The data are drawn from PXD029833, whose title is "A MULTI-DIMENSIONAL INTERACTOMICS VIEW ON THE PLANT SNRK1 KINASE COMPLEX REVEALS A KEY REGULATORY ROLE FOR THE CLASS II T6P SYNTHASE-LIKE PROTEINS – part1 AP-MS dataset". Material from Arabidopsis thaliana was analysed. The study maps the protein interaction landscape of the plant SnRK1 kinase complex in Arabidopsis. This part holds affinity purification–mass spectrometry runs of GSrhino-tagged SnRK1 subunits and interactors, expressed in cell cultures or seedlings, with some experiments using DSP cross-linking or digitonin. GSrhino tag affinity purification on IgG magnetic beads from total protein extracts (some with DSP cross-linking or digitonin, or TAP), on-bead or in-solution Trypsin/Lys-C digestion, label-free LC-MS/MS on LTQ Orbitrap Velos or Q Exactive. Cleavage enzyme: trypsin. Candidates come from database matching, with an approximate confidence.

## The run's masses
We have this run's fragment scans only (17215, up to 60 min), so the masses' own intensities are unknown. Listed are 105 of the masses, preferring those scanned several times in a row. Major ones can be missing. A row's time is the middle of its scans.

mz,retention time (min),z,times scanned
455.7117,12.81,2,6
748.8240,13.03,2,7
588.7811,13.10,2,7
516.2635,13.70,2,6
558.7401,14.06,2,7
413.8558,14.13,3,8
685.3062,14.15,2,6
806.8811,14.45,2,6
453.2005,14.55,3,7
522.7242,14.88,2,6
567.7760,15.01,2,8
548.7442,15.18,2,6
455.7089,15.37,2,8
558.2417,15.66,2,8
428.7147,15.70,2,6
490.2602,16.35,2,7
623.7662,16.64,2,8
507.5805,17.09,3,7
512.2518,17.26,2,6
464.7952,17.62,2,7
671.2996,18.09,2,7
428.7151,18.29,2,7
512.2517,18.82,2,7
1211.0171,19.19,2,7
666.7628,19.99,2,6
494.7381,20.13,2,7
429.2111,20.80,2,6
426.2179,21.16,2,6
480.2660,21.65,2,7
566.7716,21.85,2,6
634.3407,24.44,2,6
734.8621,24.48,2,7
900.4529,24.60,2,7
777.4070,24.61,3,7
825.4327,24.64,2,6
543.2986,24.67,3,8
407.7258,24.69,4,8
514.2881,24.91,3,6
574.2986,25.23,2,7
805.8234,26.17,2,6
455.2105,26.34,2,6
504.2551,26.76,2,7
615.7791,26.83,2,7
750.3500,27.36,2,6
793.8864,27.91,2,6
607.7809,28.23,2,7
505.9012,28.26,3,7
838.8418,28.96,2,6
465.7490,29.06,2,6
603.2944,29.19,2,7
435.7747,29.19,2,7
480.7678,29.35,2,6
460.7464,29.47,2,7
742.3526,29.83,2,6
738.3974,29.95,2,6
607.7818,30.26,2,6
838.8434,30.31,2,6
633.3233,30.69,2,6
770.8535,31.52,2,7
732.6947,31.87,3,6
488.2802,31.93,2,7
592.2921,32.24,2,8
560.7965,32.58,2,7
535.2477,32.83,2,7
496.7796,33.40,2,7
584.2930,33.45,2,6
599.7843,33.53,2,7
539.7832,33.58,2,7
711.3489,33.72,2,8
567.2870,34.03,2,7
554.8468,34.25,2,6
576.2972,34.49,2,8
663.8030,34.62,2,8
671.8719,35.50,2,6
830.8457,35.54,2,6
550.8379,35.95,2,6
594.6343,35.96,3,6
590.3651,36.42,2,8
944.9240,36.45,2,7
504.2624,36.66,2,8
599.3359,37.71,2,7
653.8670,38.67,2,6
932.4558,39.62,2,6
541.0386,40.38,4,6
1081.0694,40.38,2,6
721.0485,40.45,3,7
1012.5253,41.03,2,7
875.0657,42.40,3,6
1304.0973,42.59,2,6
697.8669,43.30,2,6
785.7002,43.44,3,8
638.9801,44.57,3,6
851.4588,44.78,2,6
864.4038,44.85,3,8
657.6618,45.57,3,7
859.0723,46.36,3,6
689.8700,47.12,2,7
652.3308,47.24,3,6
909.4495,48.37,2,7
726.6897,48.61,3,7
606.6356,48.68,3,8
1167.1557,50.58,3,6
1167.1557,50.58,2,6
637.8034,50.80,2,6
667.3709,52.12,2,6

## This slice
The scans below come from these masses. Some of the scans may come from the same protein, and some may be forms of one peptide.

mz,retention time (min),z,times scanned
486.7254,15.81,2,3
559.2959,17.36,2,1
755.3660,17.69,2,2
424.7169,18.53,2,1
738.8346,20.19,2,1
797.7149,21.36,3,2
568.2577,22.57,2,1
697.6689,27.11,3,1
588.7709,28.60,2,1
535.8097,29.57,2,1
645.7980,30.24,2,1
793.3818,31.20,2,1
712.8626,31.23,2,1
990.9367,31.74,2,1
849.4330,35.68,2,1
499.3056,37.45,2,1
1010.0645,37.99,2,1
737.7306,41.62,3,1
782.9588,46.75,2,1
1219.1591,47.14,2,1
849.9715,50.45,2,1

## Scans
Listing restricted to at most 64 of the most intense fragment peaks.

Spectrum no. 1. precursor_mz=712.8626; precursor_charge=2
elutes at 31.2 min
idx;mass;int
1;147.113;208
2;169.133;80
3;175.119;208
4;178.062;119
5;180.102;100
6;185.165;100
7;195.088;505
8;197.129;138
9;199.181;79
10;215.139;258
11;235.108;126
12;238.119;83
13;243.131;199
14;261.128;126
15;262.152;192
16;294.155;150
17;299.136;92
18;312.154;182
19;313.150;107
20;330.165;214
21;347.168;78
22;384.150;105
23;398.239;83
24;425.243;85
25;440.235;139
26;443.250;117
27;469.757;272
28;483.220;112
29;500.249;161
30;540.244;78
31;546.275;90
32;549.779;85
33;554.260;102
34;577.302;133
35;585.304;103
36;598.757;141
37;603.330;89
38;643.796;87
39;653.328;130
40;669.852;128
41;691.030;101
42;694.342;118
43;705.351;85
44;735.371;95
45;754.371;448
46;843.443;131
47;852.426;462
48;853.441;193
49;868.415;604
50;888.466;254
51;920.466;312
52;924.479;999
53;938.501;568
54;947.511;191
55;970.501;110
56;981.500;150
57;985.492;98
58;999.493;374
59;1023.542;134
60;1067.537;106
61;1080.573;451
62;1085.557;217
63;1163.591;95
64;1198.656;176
Peak assignments:
m/z 175.119: y1
m/z 440.235: y4
m/z 577.302: y5
m/z 705.351: y6
m/z 852.426: y7
m/z 999.493: y8
m/z 500.249: y8^2
m/z 585.304: y10^2
m/z 313.150: b4
m/z 985.492: b9
m/z 238.119: b3-H2O
Best hit: SPAGLFFQHAGHR [99%]
Source protein: WD-40 repeat-containing protein MSI4 (MSI4, O22607)
Probably co-isolated: AGNTGVAVTLYDSR [z=2] - y2 262.152, y4 540.244, y5 653.328, y6 754.371, y7 853.441, y8 924.479, y9 1023.542, y10 1080.573

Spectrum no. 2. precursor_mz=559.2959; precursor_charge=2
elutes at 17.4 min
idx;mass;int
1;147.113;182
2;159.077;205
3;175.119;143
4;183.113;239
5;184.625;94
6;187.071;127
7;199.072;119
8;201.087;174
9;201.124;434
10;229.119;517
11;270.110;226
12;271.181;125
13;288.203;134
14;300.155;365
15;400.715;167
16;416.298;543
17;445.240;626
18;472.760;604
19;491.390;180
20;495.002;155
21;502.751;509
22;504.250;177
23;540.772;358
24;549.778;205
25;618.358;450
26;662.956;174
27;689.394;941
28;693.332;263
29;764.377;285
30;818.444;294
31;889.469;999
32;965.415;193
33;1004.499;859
Peak assignments:
m/z 147.113: y1
m/z 416.298: y3
m/z 618.358: y5
m/z 689.394: y6
m/z 818.444: y7
m/z 889.469: y8
m/z 445.240: y8^2
m/z 1004.499: y9
m/z 502.751: y9^2
m/z 229.119: b2
m/z 300.155: b3
m/z 400.715: y7-H2O^2
m/z 201.124: a2
m/z 159.077: int. AS
m/z 187.071: int. DA
m/z 201.087: int. AE
Best hit: IDAEASDLRK [99%]
Source protein: At5g13560 (At5g13560, Q8GY46)

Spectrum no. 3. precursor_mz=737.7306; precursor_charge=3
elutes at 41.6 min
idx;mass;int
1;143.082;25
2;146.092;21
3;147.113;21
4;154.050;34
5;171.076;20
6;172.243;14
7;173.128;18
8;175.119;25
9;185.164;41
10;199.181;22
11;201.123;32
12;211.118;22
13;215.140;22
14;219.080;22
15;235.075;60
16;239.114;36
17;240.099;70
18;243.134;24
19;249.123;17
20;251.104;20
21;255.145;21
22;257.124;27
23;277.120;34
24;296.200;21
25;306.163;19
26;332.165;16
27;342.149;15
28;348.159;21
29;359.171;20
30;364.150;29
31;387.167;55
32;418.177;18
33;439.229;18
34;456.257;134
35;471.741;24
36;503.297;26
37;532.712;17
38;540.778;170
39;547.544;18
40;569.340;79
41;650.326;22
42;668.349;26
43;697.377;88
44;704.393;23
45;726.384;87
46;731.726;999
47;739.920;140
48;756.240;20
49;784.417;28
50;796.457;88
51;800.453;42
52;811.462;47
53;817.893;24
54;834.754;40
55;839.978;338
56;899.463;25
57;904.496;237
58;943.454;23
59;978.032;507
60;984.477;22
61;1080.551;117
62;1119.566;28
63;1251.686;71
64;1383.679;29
Peak assignments:
m/z 175.119: y1
m/z 456.257: y4
m/z 569.340: y5
m/z 811.462: y7
m/z 1251.686: y11
m/z 704.393: y12^2
m/z 739.920: y13^2
m/z 796.457: y14^2
m/z 839.978: y15^2
m/z 904.496: y16^2
m/z 978.032: y17^2
m/z 257.124: b2
m/z 255.145: y2-NH3
m/z 439.229: y4-NH3
m/z 239.114: b2-H2O
m/z 240.099: b2-NH3
m/z 387.167: b3-NH3
m/z 943.454: b8-NH3
m/z 471.741: b8-H2O^2
m/z 1383.679: b12-NH3
m/z 731.726: precursor-H2O^3
m/z 173.128: int. SI-CO
m/z 201.123: int. SI
m/z 215.140: int. TL
m/z 243.134: int. LE
m/z 249.123: int. FE-CO
m/z 277.120: int. FE
m/z 364.150: int. FES
Best hit: QQFESIARPTLEIEIPSPR [99%]
Source protein: At5g13560 (At5g13560, Q8GY46)

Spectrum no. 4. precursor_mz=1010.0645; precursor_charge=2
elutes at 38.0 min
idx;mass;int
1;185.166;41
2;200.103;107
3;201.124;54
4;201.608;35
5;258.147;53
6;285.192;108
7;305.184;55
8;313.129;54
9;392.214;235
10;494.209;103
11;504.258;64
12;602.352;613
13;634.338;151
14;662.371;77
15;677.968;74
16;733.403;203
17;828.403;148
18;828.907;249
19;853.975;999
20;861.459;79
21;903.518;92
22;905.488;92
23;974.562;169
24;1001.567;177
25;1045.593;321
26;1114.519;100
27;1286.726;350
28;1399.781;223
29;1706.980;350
Peak assignments:
m/z 305.184: y3
m/z 392.214: y4
m/z 602.352: y6
m/z 903.518: y9
m/z 974.562: y10
m/z 1286.726: y13
m/z 853.975: y17^2
m/z 200.103: b3
m/z 634.338: b7
m/z 733.403: b8
m/z 861.459: b9
m/z 1045.593: b11
m/z 1399.781: b15-H2O
m/z 1001.567: precursor-NH3^2
m/z 201.124: int. SL
m/z 258.147: int. ISG
Best hit: AGALPSHVQLAATSLPISGTK [99%]
Source protein: Ribosome biogenesis regulatory protein homolog (At2g37990, Q9SH88)

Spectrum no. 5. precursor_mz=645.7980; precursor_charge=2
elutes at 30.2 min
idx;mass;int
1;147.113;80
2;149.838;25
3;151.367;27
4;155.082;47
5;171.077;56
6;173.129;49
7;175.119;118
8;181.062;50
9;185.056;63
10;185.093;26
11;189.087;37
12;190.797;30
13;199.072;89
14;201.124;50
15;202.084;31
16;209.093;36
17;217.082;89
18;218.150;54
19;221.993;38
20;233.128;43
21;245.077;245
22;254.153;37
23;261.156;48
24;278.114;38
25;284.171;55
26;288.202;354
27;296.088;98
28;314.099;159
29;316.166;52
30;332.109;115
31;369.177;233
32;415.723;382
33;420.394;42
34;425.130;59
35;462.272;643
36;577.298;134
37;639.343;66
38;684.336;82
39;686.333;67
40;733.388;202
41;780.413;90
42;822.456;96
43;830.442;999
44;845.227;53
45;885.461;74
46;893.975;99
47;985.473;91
Peak assignments:
m/z 147.113: y1
m/z 218.150: y2
m/z 462.272: y4
m/z 577.298: y5
m/z 733.388: y7
m/z 830.442: y8
m/z 415.723: y8^2
m/z 217.082: b2
m/z 332.109: b3
m/z 201.124: y2-NH3
m/z 199.072: b2-H2O
m/z 314.099: b3-H2O
m/z 189.087: a2
m/z 155.082: int. PG
m/z 245.077: int. DE
m/z 316.166: int. PFA
m/z 369.177: int. PGVD
Best hit: ESDEPGVDPFAK [99%]
Source protein: Ribosome biogenesis regulatory protein homolog (At2g37990, Q9SH88)

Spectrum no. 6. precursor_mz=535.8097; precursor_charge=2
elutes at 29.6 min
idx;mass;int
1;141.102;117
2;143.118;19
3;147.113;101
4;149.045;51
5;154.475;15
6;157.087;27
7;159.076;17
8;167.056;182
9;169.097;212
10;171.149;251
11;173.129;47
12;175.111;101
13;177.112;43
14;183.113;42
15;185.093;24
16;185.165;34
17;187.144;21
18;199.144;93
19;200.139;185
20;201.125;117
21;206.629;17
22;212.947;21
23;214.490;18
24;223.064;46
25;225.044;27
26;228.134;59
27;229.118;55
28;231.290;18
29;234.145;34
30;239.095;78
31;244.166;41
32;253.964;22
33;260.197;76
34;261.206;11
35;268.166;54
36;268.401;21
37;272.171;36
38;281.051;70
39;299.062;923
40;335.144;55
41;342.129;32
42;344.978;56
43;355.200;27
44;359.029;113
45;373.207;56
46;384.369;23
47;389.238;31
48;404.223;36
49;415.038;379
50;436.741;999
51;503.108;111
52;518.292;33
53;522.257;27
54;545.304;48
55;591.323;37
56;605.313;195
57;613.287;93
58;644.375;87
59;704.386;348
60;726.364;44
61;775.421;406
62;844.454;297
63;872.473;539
Peak assignments:
m/z 147.113: y1
m/z 260.197: y2
m/z 389.238: y3
m/z 605.313: y5
m/z 704.386: y6
m/z 775.421: y7
m/z 872.473: y8
m/z 436.741: y8^2
m/z 199.144: b2
m/z 171.149: a2
m/z 141.102: int. PA-CO
m/z 169.097: int. PA
m/z 268.166: int. VPA
m/z 355.200: int. PAVS
m/z 613.287: int. PAVSEE
Best hit: VVPAVSEELK [99%]
Source protein: Eukaryotic translation initiation factor 2 subunit alpha (EIF2A, Q9FE78)

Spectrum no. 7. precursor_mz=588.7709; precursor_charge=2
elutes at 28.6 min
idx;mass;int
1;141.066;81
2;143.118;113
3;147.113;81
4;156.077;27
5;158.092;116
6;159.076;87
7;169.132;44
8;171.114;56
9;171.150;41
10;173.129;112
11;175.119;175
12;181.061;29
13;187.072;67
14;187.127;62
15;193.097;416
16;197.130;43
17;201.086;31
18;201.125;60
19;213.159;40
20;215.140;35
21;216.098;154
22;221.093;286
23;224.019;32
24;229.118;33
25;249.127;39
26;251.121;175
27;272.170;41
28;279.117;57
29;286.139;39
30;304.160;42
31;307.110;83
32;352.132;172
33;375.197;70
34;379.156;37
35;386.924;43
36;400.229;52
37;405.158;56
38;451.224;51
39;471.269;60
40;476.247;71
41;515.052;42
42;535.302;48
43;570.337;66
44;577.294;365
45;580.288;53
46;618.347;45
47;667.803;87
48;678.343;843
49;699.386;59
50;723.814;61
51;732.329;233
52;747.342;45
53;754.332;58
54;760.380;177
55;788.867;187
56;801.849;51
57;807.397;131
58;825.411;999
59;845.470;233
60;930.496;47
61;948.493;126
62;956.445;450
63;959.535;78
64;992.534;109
Peak assignments:
m/z 175.119: y1
m/z 304.160: y2
m/z 375.197: y3
m/z 476.247: y4
m/z 577.294: y5
m/z 678.343: y6
m/z 825.411: y7
m/z 956.445: y8
m/z 221.093: b2
m/z 352.132: b3
m/z 158.092: y1-NH3
m/z 807.397: y7-H2O
m/z 193.097: a2
m/z 201.086: int. AE
m/z 251.121: int. MF-CO
m/z 279.117: int. MF
Best hit: GYMFTTTAER [99%]
Source protein: Actin-7 (ACT7, P53492) (or a close relative)

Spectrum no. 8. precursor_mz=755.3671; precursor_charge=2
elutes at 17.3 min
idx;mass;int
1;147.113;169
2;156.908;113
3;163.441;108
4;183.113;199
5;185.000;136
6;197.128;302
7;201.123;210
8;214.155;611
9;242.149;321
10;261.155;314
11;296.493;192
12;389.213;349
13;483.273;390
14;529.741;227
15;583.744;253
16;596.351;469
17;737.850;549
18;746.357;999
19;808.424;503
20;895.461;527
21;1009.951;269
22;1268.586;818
Peak assignments:
m/z 147.113: y1
m/z 596.351: y5
m/z 808.424: y7
m/z 895.461: y8
m/z 1268.586: y12
m/z 242.149: b2
m/z 214.155: a2
m/z 746.357: precursor-H2O^2
m/z 183.113: int. LS-H2O
m/z 201.123: int. LS
Best hit: QLSNGDSPDIHAQK [90%]
Source protein: At5g13560 (At5g13560, Q8GY46)

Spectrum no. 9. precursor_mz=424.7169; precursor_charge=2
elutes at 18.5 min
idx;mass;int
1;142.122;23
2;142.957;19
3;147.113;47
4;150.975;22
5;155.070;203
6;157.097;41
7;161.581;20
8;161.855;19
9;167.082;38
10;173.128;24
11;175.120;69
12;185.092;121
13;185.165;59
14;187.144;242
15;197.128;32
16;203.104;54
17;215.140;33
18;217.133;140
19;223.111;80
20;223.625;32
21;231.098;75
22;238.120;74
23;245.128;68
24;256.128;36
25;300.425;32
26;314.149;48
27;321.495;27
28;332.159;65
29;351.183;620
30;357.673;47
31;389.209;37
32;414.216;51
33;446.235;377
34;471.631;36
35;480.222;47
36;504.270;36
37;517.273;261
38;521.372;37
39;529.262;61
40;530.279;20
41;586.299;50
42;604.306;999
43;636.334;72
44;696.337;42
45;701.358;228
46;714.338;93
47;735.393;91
Peak assignments:
m/z 175.120: y1
m/z 446.235: y4
m/z 223.625: y4^2
m/z 517.273: y5
m/z 604.306: y6
m/z 701.358: y7
m/z 351.183: y7^2
m/z 245.128: b2
m/z 332.159: b3
m/z 586.299: y6-H2O
m/z 314.149: b3-H2O
m/z 217.133: a2
m/z 157.097: int. PS-CO
m/z 167.082: int. PS-H2O
m/z 185.092: int. PS
m/z 238.120: int. PSA-H2O
m/z 256.128: int. PSA
Best hit: FPSAPSSR [99%]
Source protein: Ribosome biogenesis regulatory protein homolog (At2g37990, Q9SH88)

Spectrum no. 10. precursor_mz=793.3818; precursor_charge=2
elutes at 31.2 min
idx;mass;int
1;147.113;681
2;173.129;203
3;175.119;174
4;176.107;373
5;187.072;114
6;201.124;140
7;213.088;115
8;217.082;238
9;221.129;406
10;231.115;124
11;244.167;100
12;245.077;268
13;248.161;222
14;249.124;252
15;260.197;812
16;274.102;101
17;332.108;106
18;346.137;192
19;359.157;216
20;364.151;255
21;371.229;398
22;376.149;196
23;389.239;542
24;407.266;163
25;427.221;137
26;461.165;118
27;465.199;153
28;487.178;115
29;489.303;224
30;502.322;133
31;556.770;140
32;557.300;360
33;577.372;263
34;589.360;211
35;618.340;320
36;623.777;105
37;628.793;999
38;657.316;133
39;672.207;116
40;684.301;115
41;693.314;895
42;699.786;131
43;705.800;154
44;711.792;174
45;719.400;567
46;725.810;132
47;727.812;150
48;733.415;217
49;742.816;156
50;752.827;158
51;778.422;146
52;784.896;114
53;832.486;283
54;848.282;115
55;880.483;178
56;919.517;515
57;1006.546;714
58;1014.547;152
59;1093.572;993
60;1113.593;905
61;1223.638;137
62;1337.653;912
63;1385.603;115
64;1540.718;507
Peak assignments:
m/z 147.113: y1
m/z 248.161: y2
m/z 489.303: y4
m/z 618.340: y5
m/z 719.400: y6
m/z 832.486: y7
m/z 919.517: y8
m/z 1006.546: y9
m/z 1093.572: y10
m/z 1337.653: y12
m/z 249.124: b2
m/z 364.151: b3
m/z 231.115: b2-H2O
m/z 346.137: b3-H2O
m/z 221.129: a2
m/z 332.108: int. DES
m/z 359.157: int. TEQ
Best hit: FTDESSSLTEQITK [99%]
Source protein: DNA gyrase subunit A, chloroplastic/mitochondrial (GYRA, Q9CAF6)

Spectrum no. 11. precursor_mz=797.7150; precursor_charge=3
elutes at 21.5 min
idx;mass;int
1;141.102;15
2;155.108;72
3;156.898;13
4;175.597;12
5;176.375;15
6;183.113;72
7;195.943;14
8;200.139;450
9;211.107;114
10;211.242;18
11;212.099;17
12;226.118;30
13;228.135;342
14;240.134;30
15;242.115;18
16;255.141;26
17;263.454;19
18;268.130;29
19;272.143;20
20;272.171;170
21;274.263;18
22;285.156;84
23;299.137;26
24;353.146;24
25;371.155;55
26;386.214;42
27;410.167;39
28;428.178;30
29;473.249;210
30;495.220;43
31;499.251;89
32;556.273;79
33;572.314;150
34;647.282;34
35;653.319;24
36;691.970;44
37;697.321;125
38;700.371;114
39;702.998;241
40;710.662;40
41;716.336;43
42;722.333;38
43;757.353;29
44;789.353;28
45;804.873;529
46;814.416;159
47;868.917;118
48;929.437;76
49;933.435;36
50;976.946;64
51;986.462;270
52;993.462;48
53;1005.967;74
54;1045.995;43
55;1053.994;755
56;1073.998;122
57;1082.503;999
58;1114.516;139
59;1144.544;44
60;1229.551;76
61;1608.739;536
Peak assignments:
m/z 272.171: y2
m/z 386.214: y3
m/z 473.249: y4
m/z 572.314: y5
m/z 700.371: y6
m/z 814.416: y7
m/z 929.437: y8
m/z 986.462: y9
m/z 1114.516: y10
m/z 1229.551: y11
m/z 1608.739: y15
m/z 804.873: y15^2
m/z 868.917: y16^2
m/z 933.435: y17^2
m/z 976.946: y18^2
m/z 1053.994: y20^2
m/z 702.998: y20^3
m/z 1082.503: y21^2
m/z 228.135: b2
m/z 285.156: b3
m/z 789.353: b16^2
m/z 255.141: y2-NH3
m/z 1073.998: y21-NH3^2
m/z 211.107: b2-NH3
m/z 268.130: b3-NH3
m/z 200.139: a2
m/z 242.115: int. PGS
m/z 299.137: int. SNP
m/z 371.155: int. PGSE
m/z 495.220: int. PPNAD
m/z 499.251: int. PGSEK
Best hit: NLGPGSEKPPNADQGDNQVSNPR [99%]
Source protein: At5g13560 (At5g13560, Q8GY46)

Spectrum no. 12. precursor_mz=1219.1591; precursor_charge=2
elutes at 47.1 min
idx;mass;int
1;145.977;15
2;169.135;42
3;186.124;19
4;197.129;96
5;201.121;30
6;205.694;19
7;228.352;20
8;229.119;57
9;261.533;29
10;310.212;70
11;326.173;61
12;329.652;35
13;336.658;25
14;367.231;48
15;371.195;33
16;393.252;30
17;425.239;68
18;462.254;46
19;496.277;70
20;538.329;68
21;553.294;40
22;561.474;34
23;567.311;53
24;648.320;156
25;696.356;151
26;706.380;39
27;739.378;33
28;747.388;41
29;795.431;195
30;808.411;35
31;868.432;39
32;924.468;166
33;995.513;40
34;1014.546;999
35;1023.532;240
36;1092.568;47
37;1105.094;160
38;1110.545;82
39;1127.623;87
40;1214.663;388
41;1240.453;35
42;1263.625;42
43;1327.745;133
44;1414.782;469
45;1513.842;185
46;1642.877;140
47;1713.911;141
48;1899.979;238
Peak assignments:
m/z 462.254: y4
m/z 648.320: y6
m/z 747.388: y7
m/z 1014.546: y10
m/z 1127.623: y11
m/z 1214.663: y12
m/z 1327.745: y13
m/z 1414.782: y14
m/z 1513.842: y15
m/z 1642.877: y16
m/z 1713.911: y17
m/z 1899.979: y19
m/z 1105.094: y22^2
m/z 229.119: b2
m/z 326.173: b3
m/z 425.239: b4
m/z 538.329: b5
m/z 795.431: b8
m/z 924.468: b9
m/z 1023.532: b10
m/z 706.380: b7-H2O
m/z 1092.568: b11-H2O
m/z 201.121: a2
m/z 169.135: int. PV-CO
m/z 197.129: int. PV
m/z 310.212: int. PVL
m/z 367.231: int. PVLG
m/z 371.195: int. LGEA
m/z 496.277: int. PVLGE
m/z 553.294: int. PGLVGE
m/z 567.311: int. PVLGEA
Best hit: VEPVLGEAEVSISIPGLVGESVEK [99%]
Source protein: RRM domain-containing protein (C24_LOCUS25672, A0A5S9YFG5)

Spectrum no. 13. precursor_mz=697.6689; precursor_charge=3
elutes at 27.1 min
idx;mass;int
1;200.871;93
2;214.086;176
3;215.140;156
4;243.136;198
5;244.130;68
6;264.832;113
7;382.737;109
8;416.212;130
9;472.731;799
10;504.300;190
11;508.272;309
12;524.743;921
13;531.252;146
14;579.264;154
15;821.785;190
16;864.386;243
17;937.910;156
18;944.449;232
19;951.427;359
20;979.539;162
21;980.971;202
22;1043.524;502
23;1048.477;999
Peak assignments:
m/z 579.264: y5
m/z 864.386: y8
m/z 951.427: y9
m/z 1048.477: y10
m/z 524.743: y10^2
m/z 243.136: b2
m/z 944.449: b8
m/z 472.731: b8^2
m/z 1043.524: b9
m/z 215.140: a2
m/z 244.130: int. SGV
Best hit: LEEAHHLNVPSGVEDSTEK [90%]
Source protein: MICOS complex subunit MIC60, mitochondrial (MIC60, Q9ASV5)

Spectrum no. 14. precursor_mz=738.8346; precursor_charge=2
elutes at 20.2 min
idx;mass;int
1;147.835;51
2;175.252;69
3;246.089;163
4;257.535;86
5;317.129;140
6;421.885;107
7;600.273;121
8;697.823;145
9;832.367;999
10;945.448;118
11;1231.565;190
Peak assignments:
m/z 832.367: y7
m/z 945.448: y8
m/z 1231.565: y11
m/z 246.089: b2
m/z 317.129: b3
Best hit: MNASQIPQESEDK [90%]
Source protein: At5g13560 (At5g13560, Q8GY46)

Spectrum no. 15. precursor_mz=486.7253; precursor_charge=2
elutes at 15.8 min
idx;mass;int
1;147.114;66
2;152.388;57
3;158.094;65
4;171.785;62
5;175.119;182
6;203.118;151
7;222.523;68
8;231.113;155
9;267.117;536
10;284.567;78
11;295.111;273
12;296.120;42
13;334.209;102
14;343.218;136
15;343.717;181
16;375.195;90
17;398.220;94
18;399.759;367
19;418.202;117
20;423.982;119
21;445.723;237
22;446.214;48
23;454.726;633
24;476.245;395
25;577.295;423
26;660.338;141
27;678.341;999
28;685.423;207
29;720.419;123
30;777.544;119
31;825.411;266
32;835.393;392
Against scan 7, the neutral mass is about 204.09 Da lighter. Shared peaks include scan 7's y1, y3, y4, y5, y6 and y7.
Peak assignments:
m/z 175.119: y1
m/z 375.195: y3
m/z 476.245: y4
m/z 577.295: y5
m/z 678.341: y6
m/z 825.411: y7
m/z 295.111: b2
m/z 158.094: y1-NH3
m/z 231.113: b2-CH4SO
m/z 267.117: a2
m/z 454.726: precursor-CH4SO^2
Best hit: M[+15.9949]FTTTAER [99%]
Source protein: Actin-7 (ACT7, P53492) (or a close relative)

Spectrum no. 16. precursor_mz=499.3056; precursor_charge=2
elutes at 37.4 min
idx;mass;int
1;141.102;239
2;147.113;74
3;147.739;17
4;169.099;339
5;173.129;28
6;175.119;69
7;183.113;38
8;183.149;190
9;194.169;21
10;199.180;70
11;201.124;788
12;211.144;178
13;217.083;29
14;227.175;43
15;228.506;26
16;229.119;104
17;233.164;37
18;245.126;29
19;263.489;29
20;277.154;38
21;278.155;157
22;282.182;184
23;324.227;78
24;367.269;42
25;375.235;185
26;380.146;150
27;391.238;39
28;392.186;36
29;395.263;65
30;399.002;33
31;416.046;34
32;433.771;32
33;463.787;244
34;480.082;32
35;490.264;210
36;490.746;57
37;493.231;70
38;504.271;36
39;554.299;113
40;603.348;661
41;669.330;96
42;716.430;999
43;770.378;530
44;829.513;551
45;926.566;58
Peak assignments:
m/z 175.119: y1
m/z 375.235: y3
m/z 490.264: y4
m/z 603.348: y5
m/z 716.430: y6
m/z 829.513: y7
m/z 926.566: y8
m/z 463.787: y8^2
m/z 169.099: b2
m/z 282.182: b3
m/z 395.263: b4
m/z 245.126: y2-NH3
m/z 141.102: a2
m/z 367.269: a4
m/z 173.129: int. LS-CO
m/z 183.113: int. LS-H2O
m/z 183.149: int. PI-CO
m/z 199.180: int. II-CO
m/z 201.124: int. LS
m/z 211.144: int. PI
m/z 227.175: int. II
m/z 229.119: int. ID
m/z 324.227: int. PII
Best hit: APIIIDLSR [99%]
Source protein: Dynamin-2B (DRP2B, Q9LQ55)

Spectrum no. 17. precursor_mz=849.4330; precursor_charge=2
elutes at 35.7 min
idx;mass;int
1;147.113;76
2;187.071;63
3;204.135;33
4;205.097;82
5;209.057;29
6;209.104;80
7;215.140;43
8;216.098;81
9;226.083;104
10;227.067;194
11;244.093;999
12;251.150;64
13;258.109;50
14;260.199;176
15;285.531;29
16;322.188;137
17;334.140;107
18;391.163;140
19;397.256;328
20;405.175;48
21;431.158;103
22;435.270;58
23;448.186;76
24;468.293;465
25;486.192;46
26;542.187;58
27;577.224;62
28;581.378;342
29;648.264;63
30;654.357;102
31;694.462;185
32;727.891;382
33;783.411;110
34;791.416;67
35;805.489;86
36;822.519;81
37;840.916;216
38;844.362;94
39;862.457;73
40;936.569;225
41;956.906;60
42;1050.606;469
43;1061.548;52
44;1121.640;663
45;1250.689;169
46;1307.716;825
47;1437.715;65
Peak assignments:
m/z 147.113: y1
m/z 260.199: y2
m/z 397.256: y3
m/z 468.293: y4
m/z 581.378: y5
m/z 694.462: y6
m/z 822.519: y7
m/z 936.569: y8
m/z 1050.606: y9
m/z 1121.640: y10
m/z 1250.689: y11
m/z 1307.716: y12
m/z 654.357: y12^2
m/z 727.891: y13^2
m/z 244.093: b2
m/z 391.163: b3
m/z 448.186: b4
m/z 577.224: b5
m/z 648.264: b6
m/z 805.489: y7-NH3
m/z 783.411: y14-NH3^2
m/z 226.083: b2-H2O
m/z 227.067: b2-NH3
m/z 431.158: b4-NH3
m/z 216.098: a2
m/z 840.916: precursor-NH3^2
m/z 187.071: int. GE
m/z 205.097: int. FG
m/z 209.104: int. AH
m/z 251.150: int. HL
m/z 258.109: int. GEA
m/z 322.188: int. IAH
m/z 334.140: int. FGE
m/z 405.175: int. FGEA
m/z 435.270: int. IIAH
Best hit: DQFGEANNQIIAHLK [99%]
Source protein: At5g13560 (At5g13560, Q8GY46)

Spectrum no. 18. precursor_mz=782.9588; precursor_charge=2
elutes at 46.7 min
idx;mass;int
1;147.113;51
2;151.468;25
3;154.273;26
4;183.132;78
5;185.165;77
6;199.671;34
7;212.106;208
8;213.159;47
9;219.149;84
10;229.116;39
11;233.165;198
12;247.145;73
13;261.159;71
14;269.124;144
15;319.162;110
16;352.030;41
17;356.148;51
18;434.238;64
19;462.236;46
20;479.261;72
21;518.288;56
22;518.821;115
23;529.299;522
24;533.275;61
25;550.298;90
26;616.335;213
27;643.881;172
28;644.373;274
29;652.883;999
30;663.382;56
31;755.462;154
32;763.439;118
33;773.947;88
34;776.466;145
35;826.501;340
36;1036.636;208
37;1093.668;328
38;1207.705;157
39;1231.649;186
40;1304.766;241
Peak assignments:
m/z 147.113: y1
m/z 319.162: y3
m/z 529.299: y5
m/z 755.462: y7
m/z 826.501: y8
m/z 518.821: y10^2
m/z 1093.668: y11
m/z 1207.705: y12
m/z 1304.766: y13
m/z 652.883: y13^2
m/z 261.159: b2
m/z 1036.636: b10
m/z 643.881: y13-H2O^2
m/z 644.373: y13-NH3^2
m/z 233.165: a2
m/z 773.947: precursor-H2O^2
m/z 269.124: int. PNG
m/z 479.261: int. PNGPI
m/z 550.298: int. PNGPIA
Best hit: FLPNGPIALLPIGDK [99%]
Source protein: Ubiquinone biosynthesis monooxygenase COQ6, mitochondrial (COQ6, A0A5S9XFA2)

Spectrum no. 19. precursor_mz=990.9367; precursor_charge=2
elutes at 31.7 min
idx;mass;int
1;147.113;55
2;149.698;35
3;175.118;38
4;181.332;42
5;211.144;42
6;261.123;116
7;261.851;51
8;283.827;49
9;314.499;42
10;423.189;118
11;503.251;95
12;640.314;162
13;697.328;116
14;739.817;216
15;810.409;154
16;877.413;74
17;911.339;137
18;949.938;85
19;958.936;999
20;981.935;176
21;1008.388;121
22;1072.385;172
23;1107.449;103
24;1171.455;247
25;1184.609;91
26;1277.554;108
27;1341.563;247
Peak assignments:
m/z 147.113: y1
m/z 423.189: y3
m/z 1072.385: y8
m/z 1171.455: y9
m/z 1341.563: y11
m/z 739.817: y12^2
m/z 261.123: b2
m/z 503.251: b4
m/z 640.314: b5
m/z 697.328: b6
m/z 810.409: b7
m/z 1008.388: y8-CH4SO
m/z 958.936: precursor-CH4SO^2
m/z 981.935: precursor-H2O^2
m/z 211.144: int. PI
Best hit: YPIEHGIVSNW[+31.9898]DDM[+15.9949]EK [85%]; another sequence or form [15%]
Source protein: Actin-7 (ACT7, P53492) (or a close relative)

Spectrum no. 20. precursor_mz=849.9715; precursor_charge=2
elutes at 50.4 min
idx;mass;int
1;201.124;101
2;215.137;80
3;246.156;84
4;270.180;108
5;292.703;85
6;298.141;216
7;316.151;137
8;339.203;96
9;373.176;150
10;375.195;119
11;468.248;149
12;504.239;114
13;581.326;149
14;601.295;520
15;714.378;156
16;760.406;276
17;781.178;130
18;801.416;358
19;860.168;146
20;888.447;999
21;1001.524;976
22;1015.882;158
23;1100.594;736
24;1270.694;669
Peak assignments:
m/z 246.156: y2
m/z 375.195: y3
m/z 504.239: y4
m/z 601.295: y5
m/z 714.378: y6
m/z 801.416: y7
m/z 888.447: y8
m/z 1001.524: y9
m/z 1100.594: y10
m/z 1270.694: y12
m/z 316.151: b3
m/z 298.141: b3-H2O
m/z 468.248: b5-H2O
m/z 581.326: b6-H2O
m/z 201.124: int. SI
m/z 270.180: int. GLV
Best hit: DSILGLVLSSLPEEAR [99%]
Source protein: MICOS complex subunit MIC60, mitochondrial (MIC60, Q9ASV5)

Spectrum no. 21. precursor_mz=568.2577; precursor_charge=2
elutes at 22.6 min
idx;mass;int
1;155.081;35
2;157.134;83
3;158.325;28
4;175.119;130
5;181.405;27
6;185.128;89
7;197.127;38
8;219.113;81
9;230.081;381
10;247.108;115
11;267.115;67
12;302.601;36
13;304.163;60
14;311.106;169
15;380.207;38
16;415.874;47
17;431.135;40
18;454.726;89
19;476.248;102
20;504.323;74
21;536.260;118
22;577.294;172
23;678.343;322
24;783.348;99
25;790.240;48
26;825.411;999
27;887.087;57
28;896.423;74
Relative to scan 15, this peptide measures about 163.06 Da heavier. The peaks in common include scan 15's y1, y4, y5, y6 and y7.
Peak assignments:
m/z 175.119: y1
m/z 304.163: y2
m/z 476.248: y4
m/z 577.294: y5
m/z 678.343: y6
m/z 825.411: y7
m/z 311.106: b2
m/z 247.108: b2-CH4SO
m/z 536.260: precursor-CH4SO^2
Best hit: YM[+15.9949]FTTTAER [99%]
Source protein: Actin-7 (ACT7, P53492) (or a close relative)

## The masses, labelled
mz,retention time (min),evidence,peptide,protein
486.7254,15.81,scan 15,M[+15.9949]FTTTAER,ACT7 (or a close relative)
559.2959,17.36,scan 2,IDAEASDLRK,At5g13560 (Q8GY46)
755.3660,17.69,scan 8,QLSNGDSPDIHAQK,At5g13560 (Q8GY46)
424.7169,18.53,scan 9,FPSAPSSR,At2g37990
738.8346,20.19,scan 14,MNASQIPQESEDK,At5g13560 (Q8GY46)
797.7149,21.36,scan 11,NLGPGSEKPPNADQGDNQVSNPR,At5g13560 (Q8GY46)
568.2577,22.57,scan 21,YM[+15.9949]FTTTAER,ACT7 (or a close relative)
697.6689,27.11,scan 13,LEEAHHLNVPSGVEDSTEK,MIC60
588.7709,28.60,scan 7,GYMFTTTAER,ACT7 (or a close relative)
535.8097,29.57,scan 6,VVPAVSEELK,EIF2A
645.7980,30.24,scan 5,ESDEPGVDPFAK,At2g37990
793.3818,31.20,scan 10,FTDESSSLTEQITK,GYRA
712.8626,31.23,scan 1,SPAGLFFQHAGHR,MSI4
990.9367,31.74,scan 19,YPIEHGIVSNW[+31.9898]DDM[+15.9949]EK,ACT7 (or a close relative)
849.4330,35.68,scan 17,DQFGEANNQIIAHLK,At5g13560 (Q8GY46)
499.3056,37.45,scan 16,APIIIDLSR,DRP2B
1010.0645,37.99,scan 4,AGALPSHVQLAATSLPISGTK,At2g37990
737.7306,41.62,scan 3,QQFESIARPTLEIEIPSPR,At5g13560 (Q8GY46)
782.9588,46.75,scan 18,FLPNGPIALLPIGDK,COQ6
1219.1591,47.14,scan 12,VEPVLGEAEVSISIPGLVGESVEK,RRM domain-containing protein (A0A5S9YFG5)
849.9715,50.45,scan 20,DSILGLVLSSLPEEAR,MIC60

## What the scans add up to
- Scans 2, 3, 8, 11, 14 and 17: 6 peptides of At5g13560 (At5g13560, Q8GY46). These scans cover residues 228-237, 242-254, 288-301, 391-405, 492-514 and 569-587 of its 679 residues.
- Scans 4, 5 and 9: 3 peptides of Ribosome biogenesis regulatory protein homolog (At2g37990, Q9SH88). These scans cover residues 27-34, 142-153 and 179-199 of its 318 residues.
- Scans 7, 15, 19 and 21: 4 peptides of Actin-7 (ACT7, P53492). These scans cover residues 71-86 and 199-208 of its 377 residues. Each could also come from a close relative.
- Scans 13 and 20: 2 peptides of MICOS complex subunit MIC60, mitochondrial (MIC60, Q9ASV5). These scans cover residues 119-137 and 511-526 of its 650 residues.